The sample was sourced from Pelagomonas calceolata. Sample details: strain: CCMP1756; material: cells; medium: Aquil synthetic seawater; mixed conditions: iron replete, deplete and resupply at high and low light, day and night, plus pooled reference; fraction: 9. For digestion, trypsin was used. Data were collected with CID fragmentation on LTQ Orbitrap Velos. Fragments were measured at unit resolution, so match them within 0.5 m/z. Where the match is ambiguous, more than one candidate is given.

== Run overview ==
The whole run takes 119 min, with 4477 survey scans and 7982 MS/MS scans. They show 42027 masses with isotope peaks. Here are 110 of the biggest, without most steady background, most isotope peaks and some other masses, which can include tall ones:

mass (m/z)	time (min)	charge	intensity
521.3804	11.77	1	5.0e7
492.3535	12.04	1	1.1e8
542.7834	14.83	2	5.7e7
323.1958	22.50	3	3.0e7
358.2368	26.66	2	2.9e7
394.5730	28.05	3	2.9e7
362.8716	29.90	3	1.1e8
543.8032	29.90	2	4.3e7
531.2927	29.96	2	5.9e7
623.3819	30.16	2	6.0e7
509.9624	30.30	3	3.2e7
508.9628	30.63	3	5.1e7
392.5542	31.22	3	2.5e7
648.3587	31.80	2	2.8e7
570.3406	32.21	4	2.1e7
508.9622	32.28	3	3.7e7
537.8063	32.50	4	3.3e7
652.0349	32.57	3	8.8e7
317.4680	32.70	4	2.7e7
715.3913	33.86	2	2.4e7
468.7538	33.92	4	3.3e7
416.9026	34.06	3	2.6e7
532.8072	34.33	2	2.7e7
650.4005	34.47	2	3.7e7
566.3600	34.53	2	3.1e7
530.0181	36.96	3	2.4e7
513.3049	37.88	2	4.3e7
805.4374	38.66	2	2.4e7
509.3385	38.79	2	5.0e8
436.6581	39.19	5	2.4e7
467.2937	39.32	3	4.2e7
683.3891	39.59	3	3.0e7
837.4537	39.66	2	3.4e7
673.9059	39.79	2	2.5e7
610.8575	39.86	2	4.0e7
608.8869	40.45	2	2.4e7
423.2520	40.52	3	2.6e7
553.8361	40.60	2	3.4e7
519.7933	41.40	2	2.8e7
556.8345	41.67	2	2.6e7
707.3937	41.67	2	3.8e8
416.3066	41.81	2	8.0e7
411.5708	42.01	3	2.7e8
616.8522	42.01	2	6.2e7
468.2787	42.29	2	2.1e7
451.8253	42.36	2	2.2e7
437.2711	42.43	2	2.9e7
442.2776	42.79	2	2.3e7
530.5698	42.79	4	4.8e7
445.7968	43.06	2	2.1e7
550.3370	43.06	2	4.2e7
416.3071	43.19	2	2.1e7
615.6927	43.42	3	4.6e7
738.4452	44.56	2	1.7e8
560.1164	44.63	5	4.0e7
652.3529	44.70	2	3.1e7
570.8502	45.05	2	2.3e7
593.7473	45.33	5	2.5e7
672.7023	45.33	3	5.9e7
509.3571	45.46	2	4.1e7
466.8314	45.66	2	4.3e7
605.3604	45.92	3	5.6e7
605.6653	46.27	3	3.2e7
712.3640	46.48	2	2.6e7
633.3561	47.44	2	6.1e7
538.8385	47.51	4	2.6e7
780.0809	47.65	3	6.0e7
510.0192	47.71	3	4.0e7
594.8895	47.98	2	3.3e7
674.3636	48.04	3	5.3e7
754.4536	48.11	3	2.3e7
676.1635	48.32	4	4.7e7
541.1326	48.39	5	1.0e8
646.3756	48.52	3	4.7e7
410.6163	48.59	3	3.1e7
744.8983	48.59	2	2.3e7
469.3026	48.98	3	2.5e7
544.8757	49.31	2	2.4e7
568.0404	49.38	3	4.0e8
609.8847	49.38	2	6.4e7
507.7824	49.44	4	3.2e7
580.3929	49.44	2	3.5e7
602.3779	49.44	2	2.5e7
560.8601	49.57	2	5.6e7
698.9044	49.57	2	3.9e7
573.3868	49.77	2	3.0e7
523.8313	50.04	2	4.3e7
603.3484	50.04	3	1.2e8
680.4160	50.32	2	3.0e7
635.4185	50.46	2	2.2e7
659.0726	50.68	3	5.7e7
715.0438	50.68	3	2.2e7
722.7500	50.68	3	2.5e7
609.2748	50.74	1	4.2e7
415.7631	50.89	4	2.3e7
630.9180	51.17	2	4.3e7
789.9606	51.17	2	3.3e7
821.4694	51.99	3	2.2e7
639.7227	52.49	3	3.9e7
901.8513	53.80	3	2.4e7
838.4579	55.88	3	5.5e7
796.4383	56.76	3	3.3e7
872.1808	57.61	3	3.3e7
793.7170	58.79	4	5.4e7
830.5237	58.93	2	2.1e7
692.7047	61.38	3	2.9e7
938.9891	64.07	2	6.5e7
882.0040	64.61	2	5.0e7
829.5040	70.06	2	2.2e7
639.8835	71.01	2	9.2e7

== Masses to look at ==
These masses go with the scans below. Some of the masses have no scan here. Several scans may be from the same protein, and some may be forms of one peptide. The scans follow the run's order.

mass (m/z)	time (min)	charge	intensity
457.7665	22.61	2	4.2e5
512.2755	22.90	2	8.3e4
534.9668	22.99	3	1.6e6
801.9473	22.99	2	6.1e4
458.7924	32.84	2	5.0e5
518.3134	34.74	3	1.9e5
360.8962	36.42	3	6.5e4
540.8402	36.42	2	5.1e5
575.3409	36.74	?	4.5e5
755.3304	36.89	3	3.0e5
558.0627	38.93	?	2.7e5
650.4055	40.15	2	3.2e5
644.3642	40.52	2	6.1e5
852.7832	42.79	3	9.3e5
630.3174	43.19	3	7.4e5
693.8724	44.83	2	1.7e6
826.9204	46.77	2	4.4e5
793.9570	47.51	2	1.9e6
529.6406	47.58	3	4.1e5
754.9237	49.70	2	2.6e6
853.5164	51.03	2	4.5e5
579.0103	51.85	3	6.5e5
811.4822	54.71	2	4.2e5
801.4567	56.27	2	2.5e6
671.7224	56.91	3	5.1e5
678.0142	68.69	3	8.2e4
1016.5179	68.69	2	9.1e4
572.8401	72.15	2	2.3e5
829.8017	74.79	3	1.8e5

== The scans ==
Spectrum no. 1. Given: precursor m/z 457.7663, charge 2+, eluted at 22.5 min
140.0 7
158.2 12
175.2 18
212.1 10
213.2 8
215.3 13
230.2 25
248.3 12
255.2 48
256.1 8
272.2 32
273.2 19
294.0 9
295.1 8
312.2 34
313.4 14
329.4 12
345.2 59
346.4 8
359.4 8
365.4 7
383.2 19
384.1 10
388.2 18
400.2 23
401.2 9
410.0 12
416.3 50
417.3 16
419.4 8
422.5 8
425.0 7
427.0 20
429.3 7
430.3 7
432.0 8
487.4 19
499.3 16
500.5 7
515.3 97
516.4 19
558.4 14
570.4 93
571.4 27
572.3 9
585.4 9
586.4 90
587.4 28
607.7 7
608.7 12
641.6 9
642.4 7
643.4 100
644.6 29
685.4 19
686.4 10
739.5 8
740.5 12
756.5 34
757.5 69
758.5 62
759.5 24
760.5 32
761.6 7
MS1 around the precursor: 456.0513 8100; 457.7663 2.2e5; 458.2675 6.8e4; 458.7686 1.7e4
Annotation: 643.4 b(5); 515.3 b(3); 570.4 y(6); 586.4 b(4); 345.2 b(1); 416.3 b(2); 255.2 y(2)-NH3; 312.2 y(3)-NH3; 272.2 y(2); 644.6 b(5) isotope; 587.4 b(4) isotope; 571.4 y(6) isotope; 400.2 y(4); 516.4 b(3) isotope; 383.2 y(4)-NH3; 487.4 a(3); 388.2 a(2); 175.2 y(1); 499.3 y(5); 417.3 b(2) isotope; 558.4 a(4); 740.5 b(6); 401.2 y(4) isotope
Proposed peptide: [TMT6plex]-DAVAGPR
Chance of being right: 99%
Source protein: t-SNARE coiled-coil homology domain-containing protein (PCAL00307_LOCUS8636, A0A7S3ZTE6)

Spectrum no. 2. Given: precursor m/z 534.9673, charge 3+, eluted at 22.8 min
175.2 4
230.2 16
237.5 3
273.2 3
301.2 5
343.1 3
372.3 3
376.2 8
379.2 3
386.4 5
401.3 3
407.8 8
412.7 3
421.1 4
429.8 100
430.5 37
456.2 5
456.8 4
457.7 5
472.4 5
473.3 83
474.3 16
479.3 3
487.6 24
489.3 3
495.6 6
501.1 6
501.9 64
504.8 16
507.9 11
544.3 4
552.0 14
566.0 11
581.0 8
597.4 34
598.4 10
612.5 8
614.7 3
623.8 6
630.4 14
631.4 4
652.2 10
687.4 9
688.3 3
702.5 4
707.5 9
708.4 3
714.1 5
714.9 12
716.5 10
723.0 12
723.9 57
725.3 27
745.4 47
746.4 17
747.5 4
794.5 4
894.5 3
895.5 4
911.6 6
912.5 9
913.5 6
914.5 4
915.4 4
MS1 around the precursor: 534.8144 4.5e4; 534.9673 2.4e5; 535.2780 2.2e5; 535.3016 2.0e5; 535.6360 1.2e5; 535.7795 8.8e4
Annotation: 429.8 y(5) 2+; 473.3 y(2); 745.4 b(5); 487.6 y(6) 2+ or b(7) 2+; 746.4 b(5) isotope; 474.3 y(2) isotope; 552.0 y(7) 2+; 630.4 b(4); 566.0 b(8) 2+; 652.2 y(9) 2+; 612.5 y(3)-NH3 or b(4)-H2O; 376.2 y(1); 301.2 b(1); 631.4 b(4) isotope; 372.3 b(2); 273.2 a(1)
Proposed peptide: [TMT6plex]-AAEEDTQRPK[TMT6plex]
Chance of being right: 99%
Source protein: Large ribosomal subunit protein uL4 C-terminal domain-containing protein (PECAL_5P07930, A0A8J2SYK0)

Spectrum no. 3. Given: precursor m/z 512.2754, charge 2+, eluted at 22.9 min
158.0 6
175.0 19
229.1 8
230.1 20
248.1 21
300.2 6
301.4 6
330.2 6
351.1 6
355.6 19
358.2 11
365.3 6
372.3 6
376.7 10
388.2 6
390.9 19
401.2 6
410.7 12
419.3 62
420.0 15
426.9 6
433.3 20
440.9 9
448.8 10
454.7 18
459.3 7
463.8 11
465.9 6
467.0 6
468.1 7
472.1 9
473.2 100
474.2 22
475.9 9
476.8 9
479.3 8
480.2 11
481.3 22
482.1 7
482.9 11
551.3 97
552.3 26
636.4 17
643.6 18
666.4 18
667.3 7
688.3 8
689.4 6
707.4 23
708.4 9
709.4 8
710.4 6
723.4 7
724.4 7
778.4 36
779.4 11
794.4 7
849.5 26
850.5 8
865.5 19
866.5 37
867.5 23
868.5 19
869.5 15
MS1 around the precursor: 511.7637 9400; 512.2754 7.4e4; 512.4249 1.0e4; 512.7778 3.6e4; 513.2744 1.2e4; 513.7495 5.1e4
Annotation: 473.2 b(2); 551.3 y(5); 778.4 b(5); 849.5 b(6); 552.3 y(5) isotope; 707.4 b(4); 474.2 b(2) isotope; 175.0 y(1); 666.4 y(6); 636.4 b(3); 779.4 b(5) isotope; 358.2 b(1); 708.4 b(4) isotope; 850.5 b(6) isotope; 667.3 y(6) isotope; 300.2 y(3)-NH3; 330.2 a(1)
Proposed peptide: [TMT6plex]-QDYAAAR
Chance of being right: 90%
Source protein: Uncharacterized protein (PCAL00307_LOCUS17895, A0A7S4A3I3)

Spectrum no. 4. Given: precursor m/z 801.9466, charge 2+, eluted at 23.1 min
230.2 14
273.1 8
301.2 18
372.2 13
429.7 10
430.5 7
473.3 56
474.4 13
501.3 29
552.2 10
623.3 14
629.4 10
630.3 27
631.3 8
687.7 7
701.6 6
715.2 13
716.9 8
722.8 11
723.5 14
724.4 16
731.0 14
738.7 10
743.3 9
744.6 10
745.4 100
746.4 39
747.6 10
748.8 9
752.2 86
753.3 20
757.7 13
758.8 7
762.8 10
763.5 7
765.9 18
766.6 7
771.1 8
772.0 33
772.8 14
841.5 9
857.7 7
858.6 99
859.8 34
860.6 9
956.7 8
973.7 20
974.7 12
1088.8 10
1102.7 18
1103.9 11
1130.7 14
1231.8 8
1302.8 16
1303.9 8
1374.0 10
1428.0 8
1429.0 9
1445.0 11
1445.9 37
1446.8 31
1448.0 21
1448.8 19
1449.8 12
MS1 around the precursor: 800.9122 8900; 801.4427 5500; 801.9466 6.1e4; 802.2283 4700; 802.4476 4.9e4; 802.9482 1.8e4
Same neutral mass as scan 2, at another charge and at about the same time. The peaks in common include scan 2's b(1), b(2), b(4), b(5) and y(5) 2+.
Annotation: 745.4 b(5); 858.6 y(5); 473.3 y(2) or a(3); 746.4 b(5) isotope; 859.8 y(5) isotope; 501.3 b(3); 630.3 b(4); 973.7 y(6); 1102.7 y(7); 301.2 b(1); 1302.8 y(9); 1130.7 b(8); 757.7 y(4); 372.2 b(2); 974.7 y(6) isotope; 1103.9 y(7) isotope; 629.4 y(3); 429.7 y(5) 2+; 841.5 y(5)-NH3; 1231.8 y(8); 631.3 b(4) isotope; 273.1 a(1); 1303.9 y(9) isotope; 758.8 y(4) isotope
Proposed peptide: [TMT6plex]-AAEEDTQRPK[TMT6plex]
Chance of being right: 99%
Source protein: Large ribosomal subunit protein uL4 C-terminal domain-containing protein (PECAL_5P07930, A0A8J2SYK0)

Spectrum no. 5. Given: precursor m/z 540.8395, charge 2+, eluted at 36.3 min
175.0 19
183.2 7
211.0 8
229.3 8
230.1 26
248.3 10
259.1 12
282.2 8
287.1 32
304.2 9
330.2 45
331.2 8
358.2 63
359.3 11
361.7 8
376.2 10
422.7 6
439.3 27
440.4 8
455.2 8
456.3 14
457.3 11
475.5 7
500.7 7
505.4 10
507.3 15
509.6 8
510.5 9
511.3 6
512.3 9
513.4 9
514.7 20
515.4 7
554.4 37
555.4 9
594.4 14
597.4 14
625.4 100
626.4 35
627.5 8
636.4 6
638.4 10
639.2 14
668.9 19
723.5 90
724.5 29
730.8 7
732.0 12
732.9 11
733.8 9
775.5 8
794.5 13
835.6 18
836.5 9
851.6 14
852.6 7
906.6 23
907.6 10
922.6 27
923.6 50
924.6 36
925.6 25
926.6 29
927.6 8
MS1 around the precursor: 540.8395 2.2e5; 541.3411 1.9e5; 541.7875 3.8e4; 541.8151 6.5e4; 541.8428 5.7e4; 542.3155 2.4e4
Annotation: 625.4 b(5); 723.5 y(7); 358.2 b(2); 330.2 a(2); 554.4 b(4); 626.4 y(6); 287.1 b(1); 724.5 y(7) isotope; 439.3 y(4)-NH3; 906.6 b(8); 175.0 y(1); 835.6 b(7); 456.3 y(4); 597.4 a(5); 794.5 y(8); 359.3 y(3); 907.6 b(8) isotope; 836.5 b(7) isotope; 555.4 b(4) isotope; 627.5 y(6) isotope; 455.2 b(3); 440.4 y(4)-NH3 isotope
Proposed peptide: [TMT6plex]-GAPVAPLAR
Chance of being right: 99%
Source protein: DNA topoisomerase 2 (PECAL_1P14800, A0A8J2S5V5)

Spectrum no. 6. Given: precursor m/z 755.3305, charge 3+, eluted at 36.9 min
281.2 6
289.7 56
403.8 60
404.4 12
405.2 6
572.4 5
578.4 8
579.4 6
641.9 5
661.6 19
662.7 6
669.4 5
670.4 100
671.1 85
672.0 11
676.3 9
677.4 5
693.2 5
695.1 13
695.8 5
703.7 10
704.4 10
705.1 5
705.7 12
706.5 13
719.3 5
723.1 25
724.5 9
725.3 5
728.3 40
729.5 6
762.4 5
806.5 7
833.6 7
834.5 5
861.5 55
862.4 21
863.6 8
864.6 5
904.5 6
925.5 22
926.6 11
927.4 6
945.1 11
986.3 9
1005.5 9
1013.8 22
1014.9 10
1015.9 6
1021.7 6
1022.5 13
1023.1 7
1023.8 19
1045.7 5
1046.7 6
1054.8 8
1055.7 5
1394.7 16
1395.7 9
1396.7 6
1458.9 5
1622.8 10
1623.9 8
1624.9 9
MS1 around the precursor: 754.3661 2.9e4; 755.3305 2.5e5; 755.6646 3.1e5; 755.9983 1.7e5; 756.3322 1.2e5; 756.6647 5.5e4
Annotation: 670.4 y(11) 2+; 403.8 y(6) 2+; 289.7 y(4) 2+; 925.5 b(5); 1022.5 b(6) or y(8); 926.6 b(5) isotope; 676.3 y(5)-NH3; 1005.5 y(8)-NH3 or b(6)-NH3; 578.4 y(4); 806.5 y(6); 904.5 y(7)-NH3; 677.4 y(5)-NH3 isotope; 1045.7 b(15) 2+; 693.2 y(5)
Proposed peptide: [TMT6plex]-M[Oxidation]C[Carbamidomethyl]VC[Carbamidomethyl]EPGYTDIDC[Carbamidomethyl]SRR
Chance of being right: 90%
Source protein: EGF-like domain-containing protein (PECAL_6P06150, A0A8J2X3H4)

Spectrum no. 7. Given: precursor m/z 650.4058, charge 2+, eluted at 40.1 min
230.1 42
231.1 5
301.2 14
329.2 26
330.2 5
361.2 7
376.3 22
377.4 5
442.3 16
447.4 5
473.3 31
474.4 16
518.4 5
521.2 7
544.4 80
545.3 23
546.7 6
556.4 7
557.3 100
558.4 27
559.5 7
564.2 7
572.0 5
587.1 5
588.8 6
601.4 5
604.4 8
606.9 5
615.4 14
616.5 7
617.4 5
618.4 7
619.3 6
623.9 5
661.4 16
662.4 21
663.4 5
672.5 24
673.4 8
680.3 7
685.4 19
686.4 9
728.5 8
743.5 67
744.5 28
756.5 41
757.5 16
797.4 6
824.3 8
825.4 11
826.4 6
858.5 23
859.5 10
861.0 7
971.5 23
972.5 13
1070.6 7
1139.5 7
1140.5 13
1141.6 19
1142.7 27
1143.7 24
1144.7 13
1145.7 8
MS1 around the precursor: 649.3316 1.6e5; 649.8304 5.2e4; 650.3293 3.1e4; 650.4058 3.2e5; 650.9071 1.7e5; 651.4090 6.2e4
Annotation: 557.3 b(3); 544.4 y(3); 743.5 y(6); 756.5 b(6); 744.5 y(6) isotope; 558.4 b(3) isotope; 329.2 b(1); 672.5 y(5); 858.5 y(7); 545.3 y(3) isotope; 971.5 y(8); 376.3 y(1); 685.4 b(5); 442.3 b(2); 757.5 b(6) isotope; 615.4 y(4); 301.2 a(1); 972.5 y(8) isotope; 859.5 y(7) isotope; 686.4 b(5) isotope; 728.5 a(6); 673.4 y(5) isotope; 616.5 y(4) isotope; 447.4 y(2); 377.4 y(1) isotope
Proposed peptide: [TMT6plex]-VIDAGAPAK[TMT6plex]
Chance of being right: 99%
Source protein: ABC transporter domain-containing protein (PCAL00307_LOCUS21126, A0A7S4EDP9)

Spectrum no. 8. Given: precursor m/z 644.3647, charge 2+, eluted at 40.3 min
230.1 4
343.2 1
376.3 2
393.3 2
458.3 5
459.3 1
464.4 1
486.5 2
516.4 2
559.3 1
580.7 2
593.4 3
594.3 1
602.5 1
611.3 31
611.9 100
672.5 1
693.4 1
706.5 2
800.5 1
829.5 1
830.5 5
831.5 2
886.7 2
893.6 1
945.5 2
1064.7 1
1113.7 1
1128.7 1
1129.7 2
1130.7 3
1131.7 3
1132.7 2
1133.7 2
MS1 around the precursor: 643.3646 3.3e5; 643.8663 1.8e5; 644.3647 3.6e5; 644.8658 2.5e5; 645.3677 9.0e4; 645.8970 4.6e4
Annotation: 458.3 b(2); 830.5 y(8); 831.5 y(8) isotope; 945.5 y(9); 800.5 b(5); 459.3 b(2) isotope; 1113.7 b(9)
Proposed peptide: [TMT6plex]-LDTLQNGAAR
Chance of being right: 90%
Source protein: Uncharacterized protein (PCAL00307_LOCUS9173, A0A7S4E6S2)

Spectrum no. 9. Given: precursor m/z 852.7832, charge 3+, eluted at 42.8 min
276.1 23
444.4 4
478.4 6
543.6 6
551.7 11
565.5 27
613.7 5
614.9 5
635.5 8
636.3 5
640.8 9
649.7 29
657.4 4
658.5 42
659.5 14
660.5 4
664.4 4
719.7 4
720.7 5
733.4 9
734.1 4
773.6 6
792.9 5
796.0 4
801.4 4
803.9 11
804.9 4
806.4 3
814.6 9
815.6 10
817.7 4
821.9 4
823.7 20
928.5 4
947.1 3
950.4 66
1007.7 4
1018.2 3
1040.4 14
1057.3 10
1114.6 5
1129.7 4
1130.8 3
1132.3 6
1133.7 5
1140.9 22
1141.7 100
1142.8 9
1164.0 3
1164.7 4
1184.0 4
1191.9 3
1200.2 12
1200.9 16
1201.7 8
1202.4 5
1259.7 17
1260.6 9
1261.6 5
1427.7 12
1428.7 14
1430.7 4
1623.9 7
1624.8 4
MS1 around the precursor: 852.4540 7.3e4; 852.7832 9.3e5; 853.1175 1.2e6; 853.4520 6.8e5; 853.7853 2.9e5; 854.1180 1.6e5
Annotation: 950.4 y(15) 2+; 658.5 b(4); 649.7 b(8) 2+; 565.5 b(6) 2+; 276.1 y(2); 1259.7 y(11); 659.5 b(4) isotope; 1040.4 b(15) 2+; 1427.7 y(13); 1057.3 y(17) 2+; 733.4 b(10) 2+; 1260.6 y(11) isotope; 1132.3 b(17)-H2O 2+; 478.4 y(4); 1129.7 b(6); 1007.7 y(16) 2+; 444.4 b(2); 928.5 y(8); 664.4 y(6); 1191.9 b(18) 2+; 947.1 b(13) 2+; 1130.8 b(6) isotope
Proposed peptide: [TMT6plex]-TIVDNK[TMT6plex]PAPAYTYGESDTR
Chance of being right: 99%
Source protein: glutamate synthase (ferredoxin) (PCAL00307_LOCUS14131, A0A7S3ZZ22)

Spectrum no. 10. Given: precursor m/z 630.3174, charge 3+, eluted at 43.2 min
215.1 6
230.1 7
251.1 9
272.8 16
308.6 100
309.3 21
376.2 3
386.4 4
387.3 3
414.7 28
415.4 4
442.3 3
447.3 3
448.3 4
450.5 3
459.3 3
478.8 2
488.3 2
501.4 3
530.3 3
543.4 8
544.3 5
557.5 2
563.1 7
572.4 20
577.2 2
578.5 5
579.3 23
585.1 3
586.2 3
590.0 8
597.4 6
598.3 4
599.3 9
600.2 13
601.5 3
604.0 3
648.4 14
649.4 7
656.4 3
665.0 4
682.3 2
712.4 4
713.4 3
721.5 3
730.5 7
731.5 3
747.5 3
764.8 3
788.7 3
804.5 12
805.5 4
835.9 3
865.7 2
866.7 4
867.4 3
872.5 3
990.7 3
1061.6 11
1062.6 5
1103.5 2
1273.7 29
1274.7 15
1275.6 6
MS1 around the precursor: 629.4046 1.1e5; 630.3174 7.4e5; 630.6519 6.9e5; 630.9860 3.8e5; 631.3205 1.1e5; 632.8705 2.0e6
Annotation: 308.6 b(3) 2+; 1273.7 y(12); 414.7 b(5) 2+; 1274.7 y(12) isotope; 648.4 y(5); 804.5 y(7); 1061.6 y(10); 251.1 b(2) 2+; 599.3 b(3)-NH3; 543.4 b(8) 2+ or y(4)-H2O; 649.4 y(5) isotope; 730.5 y(6)-NH3; 1062.6 y(10) isotope; 448.3 y(3); 805.5 y(7) isotope; 665.0 b(11) 2+; 386.4 b(1); 501.4 b(2); 731.5 y(6)-NH3 isotope; 721.5 b(12) 2+; 990.7 y(9); 747.5 y(6); 478.8 b(7) 2+
Proposed peptide: [TMT6plex]-RDDPDAGEGVSLLC[Carbamidomethyl]R
Chance of being right: 99%
Source protein: RRM domain-containing protein (PECAL_5P15880, A0A8J2SU63)

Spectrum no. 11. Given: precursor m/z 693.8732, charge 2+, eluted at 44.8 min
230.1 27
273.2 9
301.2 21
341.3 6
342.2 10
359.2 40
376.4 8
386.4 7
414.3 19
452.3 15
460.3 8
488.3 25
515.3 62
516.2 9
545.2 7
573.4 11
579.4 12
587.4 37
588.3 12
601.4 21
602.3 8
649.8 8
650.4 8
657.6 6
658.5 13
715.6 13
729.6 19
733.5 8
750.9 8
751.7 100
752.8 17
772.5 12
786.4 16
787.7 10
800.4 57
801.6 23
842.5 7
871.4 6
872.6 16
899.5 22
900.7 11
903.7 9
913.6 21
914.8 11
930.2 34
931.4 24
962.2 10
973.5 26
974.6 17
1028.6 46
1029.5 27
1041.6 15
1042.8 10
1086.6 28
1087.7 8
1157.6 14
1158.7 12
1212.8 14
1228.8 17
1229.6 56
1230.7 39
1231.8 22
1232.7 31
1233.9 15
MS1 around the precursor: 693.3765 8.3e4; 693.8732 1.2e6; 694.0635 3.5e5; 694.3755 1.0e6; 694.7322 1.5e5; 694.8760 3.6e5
Annotation: 515.3 y(10) 2+; 1028.6 y(10); 359.2 y(3) or b(1); 1029.5 y(10) isotope; 488.3 y(4) or b(2); 899.5 y(9) or b(7); 601.4 b(3); 786.4 y(8); 658.5 y(6); 573.4 a(3); 342.2 y(3)-NH3; 273.2 y(5) 2+; 602.3 b(3) isotope; 460.3 a(2); 842.5 b(6); 545.2 y(5); 871.4 a(7); 341.3 y(3)-H2O
Proposed peptide: [TMT6plex]-EELAGLGEPSR
Chance of being right: 99%
Source protein: MI domain-containing protein (PCAL00307_LOCUS16444, A0A7S4A1M4)

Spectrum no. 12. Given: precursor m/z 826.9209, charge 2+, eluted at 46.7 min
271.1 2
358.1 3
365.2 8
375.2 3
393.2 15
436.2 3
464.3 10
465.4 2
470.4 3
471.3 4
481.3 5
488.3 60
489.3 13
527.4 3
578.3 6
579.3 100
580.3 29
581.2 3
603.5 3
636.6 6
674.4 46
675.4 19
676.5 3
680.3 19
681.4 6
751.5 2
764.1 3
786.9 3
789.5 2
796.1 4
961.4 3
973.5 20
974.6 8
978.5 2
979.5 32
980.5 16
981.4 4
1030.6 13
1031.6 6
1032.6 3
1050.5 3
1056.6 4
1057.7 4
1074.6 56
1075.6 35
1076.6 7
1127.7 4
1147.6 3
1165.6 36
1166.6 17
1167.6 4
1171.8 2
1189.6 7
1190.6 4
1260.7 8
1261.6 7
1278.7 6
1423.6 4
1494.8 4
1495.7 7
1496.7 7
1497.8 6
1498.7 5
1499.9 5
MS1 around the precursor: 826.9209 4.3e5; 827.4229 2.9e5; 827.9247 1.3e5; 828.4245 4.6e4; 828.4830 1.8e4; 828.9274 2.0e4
Annotation: 579.3 b(3); 488.3 y(4); 1074.6 y(10); 674.4 y(6); 1165.6 b(9); 1075.6 y(10) isotope; 979.5 b(7); 580.3 b(3) isotope; 973.5 y(9); 680.3 b(4); 675.4 y(6) isotope; 1166.6 b(9) isotope; 980.5 b(7) isotope; 393.2 b(1); 489.3 y(4) isotope; 464.3 b(2); 974.6 y(9) isotope; 365.2 a(1); 1260.7 y(12); 1189.6 y(11); 681.4 b(4) isotope; 1278.7 b(10); 1056.6 y(10)-H2O; 1190.6 y(11) isotope; 471.3 y(4)-NH3; 961.4 b(7)-H2O; 358.1 y(3)-NH3; 470.4 y(4)-H2O; 1147.6 b(9)-H2O; 603.5 y(5); 1050.5 b(8); 375.2 y(3); 465.4 b(2) isotope; 789.5 y(7)
Proposed peptide: [TMT6plex]-YADTPSDADISLR
Chance of being right: 99%
Source protein: glutamate synthase (ferredoxin) (PCAL00307_LOCUS14131, A0A7S3ZZ22)

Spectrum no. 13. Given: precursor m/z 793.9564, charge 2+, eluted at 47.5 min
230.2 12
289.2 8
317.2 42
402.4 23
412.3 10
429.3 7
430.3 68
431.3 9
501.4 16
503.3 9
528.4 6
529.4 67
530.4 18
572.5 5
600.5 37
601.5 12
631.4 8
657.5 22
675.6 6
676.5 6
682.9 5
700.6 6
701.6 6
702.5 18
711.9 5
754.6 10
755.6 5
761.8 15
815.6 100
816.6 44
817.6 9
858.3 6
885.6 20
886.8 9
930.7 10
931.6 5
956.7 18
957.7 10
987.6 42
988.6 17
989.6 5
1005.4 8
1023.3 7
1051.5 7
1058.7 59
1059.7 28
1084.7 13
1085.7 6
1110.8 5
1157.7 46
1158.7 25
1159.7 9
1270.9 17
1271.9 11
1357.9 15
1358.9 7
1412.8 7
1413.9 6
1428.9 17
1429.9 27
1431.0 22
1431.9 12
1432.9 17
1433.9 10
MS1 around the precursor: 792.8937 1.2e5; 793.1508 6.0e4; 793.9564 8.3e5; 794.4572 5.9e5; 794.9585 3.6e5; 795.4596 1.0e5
Annotation: 815.6 y(7); 430.3 b(2); 529.4 b(3); 1058.7 y(10); 1157.7 y(11); 816.6 y(7) isotope; 987.6 y(9); 317.2 b(1); 600.5 b(4); 1059.7 y(10) isotope; 1158.7 y(11) isotope; 402.4 a(2); 657.5 b(5); 885.6 b(7); 530.4 b(3) isotope; 956.7 b(8); 702.5 y(6); 1270.9 y(12); 988.6 y(9) isotope; 501.4 a(3); 1084.7 b(9); 601.5 b(4) isotope; 1271.9 y(12) isotope; 754.6 b(6)-H2O; 412.3 b(2)-H2O; 930.7 y(8); 957.7 b(8) isotope; 886.8 b(7) isotope; 431.3 b(2) isotope; 503.3 y(4); 289.2 a(1); 631.4 y(5); 1412.8 b(12); 1413.9 b(12) isotope; 1085.7 b(9) isotope; 931.6 y(8) isotope; 572.5 a(4); 755.6 b(6)-H2O isotope
Proposed peptide: [TMT6plex]-SIVAGDIAQSQIR
Chance of being right: 99%
Source protein: glutamate synthase (ferredoxin) (PCAL00307_LOCUS14131, A0A7S3ZZ22)

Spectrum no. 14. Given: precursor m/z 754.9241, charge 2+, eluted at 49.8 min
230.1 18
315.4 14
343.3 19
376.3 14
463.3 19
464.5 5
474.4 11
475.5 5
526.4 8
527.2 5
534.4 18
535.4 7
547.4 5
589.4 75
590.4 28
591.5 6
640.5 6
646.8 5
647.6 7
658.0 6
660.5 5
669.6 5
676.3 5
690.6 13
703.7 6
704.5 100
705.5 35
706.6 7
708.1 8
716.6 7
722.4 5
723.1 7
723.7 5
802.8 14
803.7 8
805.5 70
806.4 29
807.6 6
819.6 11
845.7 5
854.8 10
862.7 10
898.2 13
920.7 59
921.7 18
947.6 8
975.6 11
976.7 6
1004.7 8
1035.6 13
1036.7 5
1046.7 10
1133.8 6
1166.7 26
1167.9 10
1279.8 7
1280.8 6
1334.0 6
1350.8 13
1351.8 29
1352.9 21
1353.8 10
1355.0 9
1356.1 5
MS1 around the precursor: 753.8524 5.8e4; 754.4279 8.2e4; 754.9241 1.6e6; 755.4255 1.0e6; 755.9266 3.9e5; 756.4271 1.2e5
Annotation: 704.5 y(5); 589.4 b(3); 805.5 b(5); 920.7 y(7); 705.5 y(5) isotope; 806.4 b(5) isotope; 590.4 b(3) isotope; 1166.7 y(9); 463.3 y(2); 343.3 b(1); 921.7 y(7) isotope; 534.4 y(3); 376.3 y(1); 315.4 a(1); 1035.6 y(8); 690.6 b(4); 474.4 b(2); 975.6 b(7); 819.6 y(6); 1167.9 y(9) isotope; 1046.7 b(8); 947.6 a(7); 647.6 y(4); 535.4 y(3) isotope; 976.7 b(7) isotope; 1036.7 y(8) isotope
Proposed peptide: [TMT6plex]-IMDTDGLASK[TMT6plex]
Chance of being right: 99%
Source protein: 26S proteasome regulatory subunit RPN2 C-terminal domain-containing protein (PECAL_6P09970, A0A8J2X3T0)

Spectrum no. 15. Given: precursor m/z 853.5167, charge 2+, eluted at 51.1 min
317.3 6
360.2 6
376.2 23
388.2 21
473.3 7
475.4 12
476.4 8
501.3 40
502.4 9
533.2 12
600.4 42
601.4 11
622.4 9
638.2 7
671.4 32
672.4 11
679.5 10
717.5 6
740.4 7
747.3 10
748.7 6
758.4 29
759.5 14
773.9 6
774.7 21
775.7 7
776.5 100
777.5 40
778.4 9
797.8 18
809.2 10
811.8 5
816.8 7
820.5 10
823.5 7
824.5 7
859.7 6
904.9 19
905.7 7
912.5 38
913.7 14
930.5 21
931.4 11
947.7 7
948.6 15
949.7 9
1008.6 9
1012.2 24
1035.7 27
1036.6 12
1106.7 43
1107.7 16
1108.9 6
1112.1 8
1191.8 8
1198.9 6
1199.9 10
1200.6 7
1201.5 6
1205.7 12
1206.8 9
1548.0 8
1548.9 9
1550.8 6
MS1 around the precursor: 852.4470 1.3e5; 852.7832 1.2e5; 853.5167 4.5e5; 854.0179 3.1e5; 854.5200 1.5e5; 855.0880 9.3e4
Annotation: 776.5 y(5); 1106.7 y(9); 600.4 b(4); 777.5 y(5) isotope; 501.3 b(3); 912.5 b(8)-H2O; 671.4 b(5); 758.4 b(6) or y(5)-H2O; 1035.7 y(8); 376.2 y(1); 388.2 b(2); 930.5 b(8); 1107.7 y(9) isotope; 948.6 y(7); 1205.7 y(10); 475.4 y(2); 1036.6 y(8) isotope; 601.4 b(4) isotope; 931.4 b(8) isotope; 672.4 b(5) isotope; 679.5 y(4); 1206.8 y(10) isotope; 502.4 b(3) isotope; 622.4 y(3); 949.7 y(7) isotope; 740.4 b(6)-H2O; 473.3 a(3); 317.3 b(1); 360.2 a(2)
Proposed peptide: [TMT6plex]-SALVASTAPGFVK[TMT6plex]
Chance of being right: 99%
Source protein: EGF-like domain-containing protein (PECAL_6P06150, A0A8J2X3H4)

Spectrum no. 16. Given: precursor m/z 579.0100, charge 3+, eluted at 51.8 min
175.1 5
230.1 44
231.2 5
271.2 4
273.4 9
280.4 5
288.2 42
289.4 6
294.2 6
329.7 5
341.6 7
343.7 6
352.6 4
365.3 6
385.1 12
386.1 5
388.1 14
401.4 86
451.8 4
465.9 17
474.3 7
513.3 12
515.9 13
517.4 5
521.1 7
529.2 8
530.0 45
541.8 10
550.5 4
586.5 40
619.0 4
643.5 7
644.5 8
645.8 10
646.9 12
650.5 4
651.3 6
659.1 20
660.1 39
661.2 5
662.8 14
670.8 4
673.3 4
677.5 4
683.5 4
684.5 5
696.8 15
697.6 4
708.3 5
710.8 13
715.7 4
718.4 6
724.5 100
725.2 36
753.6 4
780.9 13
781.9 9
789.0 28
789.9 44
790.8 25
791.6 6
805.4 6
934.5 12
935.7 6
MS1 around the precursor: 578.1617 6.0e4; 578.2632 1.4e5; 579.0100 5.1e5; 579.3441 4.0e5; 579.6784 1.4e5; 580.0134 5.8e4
Annotation: 724.5 b(8) 2+; 401.4 b(3) 2+; 530.0 b(5) 2+; 288.2 y(2); 586.5 b(6) 2+; 660.1 b(7) 2+; 465.9 b(4) 2+; 780.9 b(9) 2+; 934.5 y(7); 805.4 y(6); 175.1 y(1); 271.2 y(2)-NH3; 677.5 y(5)
Proposed peptide: [TMT6plex]-K[TMT6plex]VDEQLFELR
Chance of being right: 99%
Source protein: Peptidase M1 leukotriene A4 hydrolase/aminopeptidase C-terminal domain-containing protein (PCAL00307_LOCUS6127, A0A7S3ZQH5)

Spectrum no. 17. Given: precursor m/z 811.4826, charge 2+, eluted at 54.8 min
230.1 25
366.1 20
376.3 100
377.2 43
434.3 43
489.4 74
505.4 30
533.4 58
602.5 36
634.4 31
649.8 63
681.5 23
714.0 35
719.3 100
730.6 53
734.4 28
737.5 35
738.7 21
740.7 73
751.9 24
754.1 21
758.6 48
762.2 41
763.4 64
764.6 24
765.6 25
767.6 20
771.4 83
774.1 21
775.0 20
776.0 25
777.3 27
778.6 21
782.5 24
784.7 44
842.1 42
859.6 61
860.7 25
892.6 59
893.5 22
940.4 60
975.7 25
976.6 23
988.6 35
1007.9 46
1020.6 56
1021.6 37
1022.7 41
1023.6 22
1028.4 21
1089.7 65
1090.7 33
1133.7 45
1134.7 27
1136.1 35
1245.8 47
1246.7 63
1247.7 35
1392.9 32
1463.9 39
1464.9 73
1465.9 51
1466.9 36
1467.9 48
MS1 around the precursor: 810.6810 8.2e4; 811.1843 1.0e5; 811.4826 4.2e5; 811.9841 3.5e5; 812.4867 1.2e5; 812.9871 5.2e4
Annotation: 376.3 y(1); 489.4 y(2); 1089.7 y(7); 763.4 b(5); 1246.7 b(9); 859.6 y(5); 892.6 b(6); 533.4 b(3); 1020.6 b(7); 730.6 y(4); 1245.8 y(9); 1133.7 b(8); 434.3 b(2); 1021.6 b(7) isotope; 602.5 y(3); 988.6 y(6); 1247.7 b(9) isotope; 1090.7 y(7) isotope; 634.4 b(4); 505.4 a(3); 1134.7 b(8) isotope; 860.7 y(5) isotope; 764.6 b(5) isotope; 893.5 b(6) isotope
Proposed peptide: [TMT6plex]-FGVTEEQIIK[TMT6plex]
Chance of being right: 99%
Source protein: 15-cis-phytoene synthase (PECAL_3P03370, A0A8J2SD74)

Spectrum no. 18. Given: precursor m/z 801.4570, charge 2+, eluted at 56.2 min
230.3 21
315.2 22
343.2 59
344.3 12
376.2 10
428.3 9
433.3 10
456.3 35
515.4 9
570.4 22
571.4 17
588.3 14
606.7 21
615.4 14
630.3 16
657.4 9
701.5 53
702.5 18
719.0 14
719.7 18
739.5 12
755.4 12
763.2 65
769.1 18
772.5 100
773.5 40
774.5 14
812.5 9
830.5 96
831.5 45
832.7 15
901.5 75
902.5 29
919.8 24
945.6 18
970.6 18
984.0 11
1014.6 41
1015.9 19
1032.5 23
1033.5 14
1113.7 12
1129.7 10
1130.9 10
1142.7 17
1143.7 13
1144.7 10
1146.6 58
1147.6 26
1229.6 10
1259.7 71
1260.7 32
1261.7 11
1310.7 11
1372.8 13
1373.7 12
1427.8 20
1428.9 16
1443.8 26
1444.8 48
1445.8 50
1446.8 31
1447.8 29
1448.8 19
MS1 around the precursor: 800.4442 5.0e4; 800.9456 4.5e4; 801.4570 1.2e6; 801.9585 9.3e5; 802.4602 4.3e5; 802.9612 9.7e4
Annotation: 772.5 b(5); 830.5 y(7); 901.5 b(6); 1259.7 y(11); 343.2 b(1); 1146.6 y(10); 701.5 y(6); 831.5 y(7) isotope; 1014.6 b(7); 773.5 b(5) isotope; 456.3 b(2); 1260.7 y(11) isotope; 902.5 b(6) isotope; 1147.6 y(10) isotope; 1032.5 y(9); 315.2 a(1); 570.4 b(3); 1427.8 b(11); 945.6 y(8); 702.5 y(6) isotope; 1142.7 b(8); 1428.9 b(11) isotope; 630.3 y(11) 2+; 1033.5 y(9) isotope; 588.3 y(5); 1143.7 b(8) isotope; 755.4 b(5)-NH3; 1310.7 b(10)-H2O; 1229.6 b(9); 428.3 a(2); 657.4 b(4); 812.5 y(7)-H2O
Proposed peptide: [TMT6plex]-LINSDEIQSVVR
Chance of being right: 99%
Source protein: Large ribosomal subunit protein uL4 C-terminal domain-containing protein (PECAL_5P07930, A0A8J2SYK0)

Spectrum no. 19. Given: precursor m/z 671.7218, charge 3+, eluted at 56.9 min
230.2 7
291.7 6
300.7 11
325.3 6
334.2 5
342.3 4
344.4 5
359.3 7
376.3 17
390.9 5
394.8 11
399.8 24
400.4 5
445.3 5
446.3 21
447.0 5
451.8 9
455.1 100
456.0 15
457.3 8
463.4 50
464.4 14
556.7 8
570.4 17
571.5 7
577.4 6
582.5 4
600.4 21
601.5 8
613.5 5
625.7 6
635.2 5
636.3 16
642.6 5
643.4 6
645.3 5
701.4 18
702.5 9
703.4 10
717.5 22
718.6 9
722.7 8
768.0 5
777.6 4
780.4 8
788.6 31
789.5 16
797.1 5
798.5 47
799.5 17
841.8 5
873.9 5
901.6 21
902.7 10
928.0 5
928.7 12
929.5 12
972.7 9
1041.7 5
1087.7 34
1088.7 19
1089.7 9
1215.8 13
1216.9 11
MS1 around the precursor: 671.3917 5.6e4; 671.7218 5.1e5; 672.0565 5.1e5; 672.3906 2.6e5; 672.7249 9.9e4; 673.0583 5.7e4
Annotation: 463.4 y(2); 798.5 y(5); 1087.7 b(8); 788.6 b(5); 399.8 y(5) 2+; 717.5 b(4); 901.6 b(6); 446.3 y(2)-NH3; 600.4 y(3); 1088.7 b(8) isotope; 701.4 y(4); 570.4 b(3); 799.5 y(5) isotope; 376.3 y(1); 789.5 b(5) isotope; 464.4 y(2) isotope; 1215.8 b(9); 394.8 b(5) 2+; 1216.9 b(9) isotope; 300.7 y(3) 2+; 902.7 b(6) isotope; 718.6 b(4) isotope; 972.7 b(7); 702.5 y(4) isotope; 457.3 b(2); 722.7 y(11) 2+; 601.5 y(3) isotope; 571.5 b(3) isotope; 613.5 y(9) 2+; 445.3 y(2)-H2O; 1041.7 y(7); 344.4 b(1); 582.5 y(3)-H2O
Proposed peptide: [TMT6plex]-NLLFAIADQPTHSK[TMT6plex]
Chance of being right: 99%
Source protein: Vacuolar protein 8 (PCAL00307_LOCUS15243, A0A6S8WUQ6)

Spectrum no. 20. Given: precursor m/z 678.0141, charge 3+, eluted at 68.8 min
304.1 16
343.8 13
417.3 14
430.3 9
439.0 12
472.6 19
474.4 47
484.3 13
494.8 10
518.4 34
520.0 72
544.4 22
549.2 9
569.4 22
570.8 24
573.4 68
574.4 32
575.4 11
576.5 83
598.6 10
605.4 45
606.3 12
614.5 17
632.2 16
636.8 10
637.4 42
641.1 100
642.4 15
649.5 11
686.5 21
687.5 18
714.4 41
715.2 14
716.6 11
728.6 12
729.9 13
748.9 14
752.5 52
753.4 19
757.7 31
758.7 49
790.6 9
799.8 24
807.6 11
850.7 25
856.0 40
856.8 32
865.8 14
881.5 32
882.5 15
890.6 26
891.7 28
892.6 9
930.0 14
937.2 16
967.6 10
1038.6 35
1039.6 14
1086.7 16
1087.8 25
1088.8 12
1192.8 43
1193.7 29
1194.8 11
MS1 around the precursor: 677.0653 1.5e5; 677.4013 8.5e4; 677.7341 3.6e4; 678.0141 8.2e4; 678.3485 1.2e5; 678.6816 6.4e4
Annotation: 641.1 b(9) 2+; 576.5 b(8) 2+; 520.0 b(7) 2+; 752.5 y(6); 605.4 y(5); 714.4 b(10) 2+; 856.0 b(13)-H2O 2+; 1038.6 b(7); 518.4 y(4); 881.5 y(7); 757.7 b(11) 2+; 753.4 y(6) isotope; 304.1 y(2); 882.5 y(7) isotope; 1039.6 b(7) isotope; 417.3 y(3); 748.9 b(11)-H2O 2+; 606.3 y(5) isotope; 807.6 b(5); 967.6 b(6); 430.3 b(2)
Proposed peptide: [TMT6plex]-LSTEFC[Carbamidomethyl]ALEFSTLER
Chance of being right: 90%
Source protein: MI domain-containing protein (PCAL00307_LOCUS16444, A0A7S4A1M4)

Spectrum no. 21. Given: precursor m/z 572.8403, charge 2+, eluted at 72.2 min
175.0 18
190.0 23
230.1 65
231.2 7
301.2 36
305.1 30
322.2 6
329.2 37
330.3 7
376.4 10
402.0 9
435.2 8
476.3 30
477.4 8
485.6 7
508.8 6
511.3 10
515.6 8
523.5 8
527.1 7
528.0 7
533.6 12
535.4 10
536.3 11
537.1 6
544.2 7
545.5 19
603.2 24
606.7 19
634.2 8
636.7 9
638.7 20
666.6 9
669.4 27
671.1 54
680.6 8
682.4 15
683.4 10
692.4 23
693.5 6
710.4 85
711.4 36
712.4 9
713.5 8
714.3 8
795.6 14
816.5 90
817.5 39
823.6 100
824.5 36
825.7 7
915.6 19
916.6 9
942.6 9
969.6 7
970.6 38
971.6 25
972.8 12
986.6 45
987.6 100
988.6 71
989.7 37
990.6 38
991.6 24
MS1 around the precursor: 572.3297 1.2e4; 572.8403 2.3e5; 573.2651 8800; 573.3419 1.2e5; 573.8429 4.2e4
Annotation: 823.6 b(5); 816.5 y(6); 710.4 b(4); 817.5 y(6) isotope; 970.6 b(6); 329.2 b(1); 824.5 b(5) isotope; 711.4 b(4) isotope; 301.2 a(1); 476.3 b(2); 669.4 y(5); 971.6 b(6) isotope; 692.4 b(4)-H2O; 175.0 y(1); 682.4 a(4); 535.4 a(3); 942.6 a(6); 435.2 y(3); 477.4 b(2) isotope; 693.5 b(4)-H2O isotope; 322.2 y(2)
Proposed peptide: [TMT6plex]-VFSFIFR
Chance of being right: 75%
Source protein: Uncharacterized protein (PECAL_2P16660, A0A8J2WHH5), if the peptide is right

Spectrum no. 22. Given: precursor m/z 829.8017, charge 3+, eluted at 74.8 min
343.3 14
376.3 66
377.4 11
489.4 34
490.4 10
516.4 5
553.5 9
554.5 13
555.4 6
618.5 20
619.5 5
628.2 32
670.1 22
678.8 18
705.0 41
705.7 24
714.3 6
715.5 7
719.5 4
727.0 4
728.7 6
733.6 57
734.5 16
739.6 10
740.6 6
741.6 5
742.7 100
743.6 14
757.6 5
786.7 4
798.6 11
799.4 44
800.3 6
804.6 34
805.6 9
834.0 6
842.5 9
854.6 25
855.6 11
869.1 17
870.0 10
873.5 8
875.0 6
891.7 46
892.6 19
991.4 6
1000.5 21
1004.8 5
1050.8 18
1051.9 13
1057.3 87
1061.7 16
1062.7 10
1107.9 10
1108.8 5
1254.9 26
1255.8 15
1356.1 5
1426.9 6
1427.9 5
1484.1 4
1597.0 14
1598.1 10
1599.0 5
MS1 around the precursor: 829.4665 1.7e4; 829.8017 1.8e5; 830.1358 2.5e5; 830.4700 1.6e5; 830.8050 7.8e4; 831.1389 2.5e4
Annotation: 742.7 b(12) 2+; 376.3 y(1); 733.6 y(4); 891.7 y(6); 799.4 b(13) 2+; 705.0 b(11)-H2O 2+; 489.4 y(2); 804.6 y(5); 628.2 b(9) 2+; 1254.9 b(9); 854.6 b(5); 1000.5 b(17) 2+; 618.5 y(3); 892.6 y(6) isotope; 678.8 b(10) 2+; 1050.8 b(7); 869.1 b(15)-H2O 2+; 734.5 y(4) isotope; 1061.7 y(8); 1255.8 b(9) isotope; 343.3 b(1); 1597.0 b(13); 1051.9 b(7) isotope; 554.5 b(8) 2+; 855.6 b(5) isotope; 377.4 y(1) isotope; 1598.1 b(13) isotope; 1062.7 y(8) isotope; 739.6 b(4); 1107.9 b(8); 490.4 y(2) isotope; 553.5 b(3); 805.6 y(5) isotope; 842.5 b(14) 2+; 873.5 y(6)-H2O; 715.5 y(4)-H2O; 1426.9 b(11); 740.6 b(4) isotope; 875.0 y(15) 2+; 714.3 b(11) 2+; 1427.9 b(11) isotope; 619.5 y(3) isotope; 1004.8 y(7); 1108.8 b(8) isotope; 719.5 y(12) 2+; 1484.1 b(12); 786.7 y(5)-H2O
Proposed peptide: [TMT6plex]-LPIWDPVGFTAGLSADELK[TMT6plex]
Chance of being right: 99%
Source protein: Uncharacterized protein (PCAL00307_LOCUS3276, A0A7S4E3G0)

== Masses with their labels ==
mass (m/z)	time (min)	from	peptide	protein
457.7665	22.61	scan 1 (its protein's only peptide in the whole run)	[TMT6plex]-DAVAGPR	t-SNARE coiled-coil homology domain-containing protein (A0A7S3ZTE6) (rests on one peptide)
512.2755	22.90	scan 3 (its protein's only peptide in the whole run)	[TMT6plex]-QDYAAAR	Uncharacterized protein (A0A7S4A3I3) (rests on one peptide)
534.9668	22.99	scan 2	[TMT6plex]-AAEEDTQRPK[TMT6plex]	Large ribosomal subunit protein uL4 C-terminal domain-containing protein (A0A8J2SYK0)
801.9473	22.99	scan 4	[TMT6plex]-AAEEDTQRPK[TMT6plex]	Large ribosomal subunit protein uL4 C-terminal domain-containing protein (A0A8J2SYK0)
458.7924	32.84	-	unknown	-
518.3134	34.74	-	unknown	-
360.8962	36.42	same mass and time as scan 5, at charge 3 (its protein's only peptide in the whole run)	[TMT6plex]-GAPVAPLAR	DNA topoisomerase 2 (A0A8J2S5V5) (rests on one peptide)
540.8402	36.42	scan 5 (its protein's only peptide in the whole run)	[TMT6plex]-GAPVAPLAR	DNA topoisomerase 2 (A0A8J2S5V5) (rests on one peptide)
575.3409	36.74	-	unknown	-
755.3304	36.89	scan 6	[TMT6plex]-M[Oxidation]C[Carbamidomethyl]VC[Carbamidomethyl]EPGYTDIDC[Carbamidomethyl]SRR	EGF-like domain-containing protein (A0A8J2X3H4)
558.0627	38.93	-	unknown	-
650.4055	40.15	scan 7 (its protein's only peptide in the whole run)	[TMT6plex]-VIDAGAPAK[TMT6plex]	ABC transporter domain-containing protein (A0A7S4EDP9) (rests on one peptide)
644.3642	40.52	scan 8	[TMT6plex]-LDTLQNGAAR	Uncharacterized protein (A0A7S4E6S2)
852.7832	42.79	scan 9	[TMT6plex]-TIVDNK[TMT6plex]PAPAYTYGESDTR	glutamate synthase (ferredoxin) (A0A7S3ZZ22)
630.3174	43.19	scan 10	[TMT6plex]-RDDPDAGEGVSLLC[Carbamidomethyl]R	RRM domain-containing protein (A0A8J2SU63)
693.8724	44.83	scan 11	[TMT6plex]-EELAGLGEPSR	MI domain-containing protein (A0A7S4A1M4)
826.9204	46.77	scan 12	[TMT6plex]-YADTPSDADISLR	glutamate synthase (ferredoxin) (A0A7S3ZZ22)
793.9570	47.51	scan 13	[TMT6plex]-SIVAGDIAQSQIR	glutamate synthase (ferredoxin) (A0A7S3ZZ22)
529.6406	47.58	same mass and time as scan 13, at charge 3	[TMT6plex]-SIVAGDIAQSQIR	glutamate synthase (ferredoxin) (A0A7S3ZZ22)
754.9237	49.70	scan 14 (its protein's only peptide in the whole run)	[TMT6plex]-IMDTDGLASK[TMT6plex]	26S proteasome regulatory subunit RPN2 C-terminal domain-containing protein (A0A8J2X3T0) (rests on one peptide)
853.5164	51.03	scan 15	[TMT6plex]-SALVASTAPGFVK[TMT6plex]	EGF-like domain-containing protein (A0A8J2X3H4)
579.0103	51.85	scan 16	[TMT6plex]-K[TMT6plex]VDEQLFELR	Peptidase M1 leukotriene A4 hydrolase/aminopeptidase C-terminal domain-containing protein (A0A7S3ZQH5)
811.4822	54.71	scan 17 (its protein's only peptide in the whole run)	[TMT6plex]-FGVTEEQIIK[TMT6plex]	15-cis-phytoene synthase (A0A8J2SD74) (rests on one peptide)
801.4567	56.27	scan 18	[TMT6plex]-LINSDEIQSVVR	Large ribosomal subunit protein uL4 C-terminal domain-containing protein (A0A8J2SYK0)
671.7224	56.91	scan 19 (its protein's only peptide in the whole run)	[TMT6plex]-NLLFAIADQPTHSK[TMT6plex]	Vacuolar protein 8 (A0A6S8WUQ6) (rests on one peptide)
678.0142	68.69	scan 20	[TMT6plex]-LSTEFC[Carbamidomethyl]ALEFSTLER	MI domain-containing protein (A0A7S4A1M4)
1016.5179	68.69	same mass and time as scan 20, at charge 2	[TMT6plex]-LSTEFC[Carbamidomethyl]ALEFSTLER	MI domain-containing protein (A0A7S4A1M4)
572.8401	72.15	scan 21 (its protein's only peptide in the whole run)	[TMT6plex]-VFSFIFR (uncertain)	Uncharacterized protein (A0A8J2WHH5), if the peptide is right (rests on one peptide)
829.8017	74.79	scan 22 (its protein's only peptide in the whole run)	[TMT6plex]-LPIWDPVGFTAGLSADELK[TMT6plex]	Uncharacterized protein (A0A7S4E3G0) (rests on one peptide)

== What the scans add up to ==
- Scans 2, 4 and 18: 2 peptides of Large ribosomal subunit protein uL4 C-terminal domain-containing protein (PECAL_5P07930, A0A8J2SYK0). These scans cover residues 291-312 of its 376 residues.
- Scans 6 and 15: 2 peptides of EGF-like domain-containing protein (PECAL_6P06150, A0A8J2X3H4). These scans cover residues 165-180 and 359-371 of its 514 residues.
- Scans 9, 12 and 13: 3 peptides of glutamate synthase (ferredoxin) (PCAL00307_LOCUS14131, A0A7S3ZZ22). These scans cover residues 543-561, 965-977 and 1042-1054 of its 1637 residues.
- Scans 11 and 20: 2 peptides of MI domain-containing protein (PCAL00307_LOCUS16444, A0A7S4A1M4). These scans cover residues 248-262 and 609-619 of its 731 residues.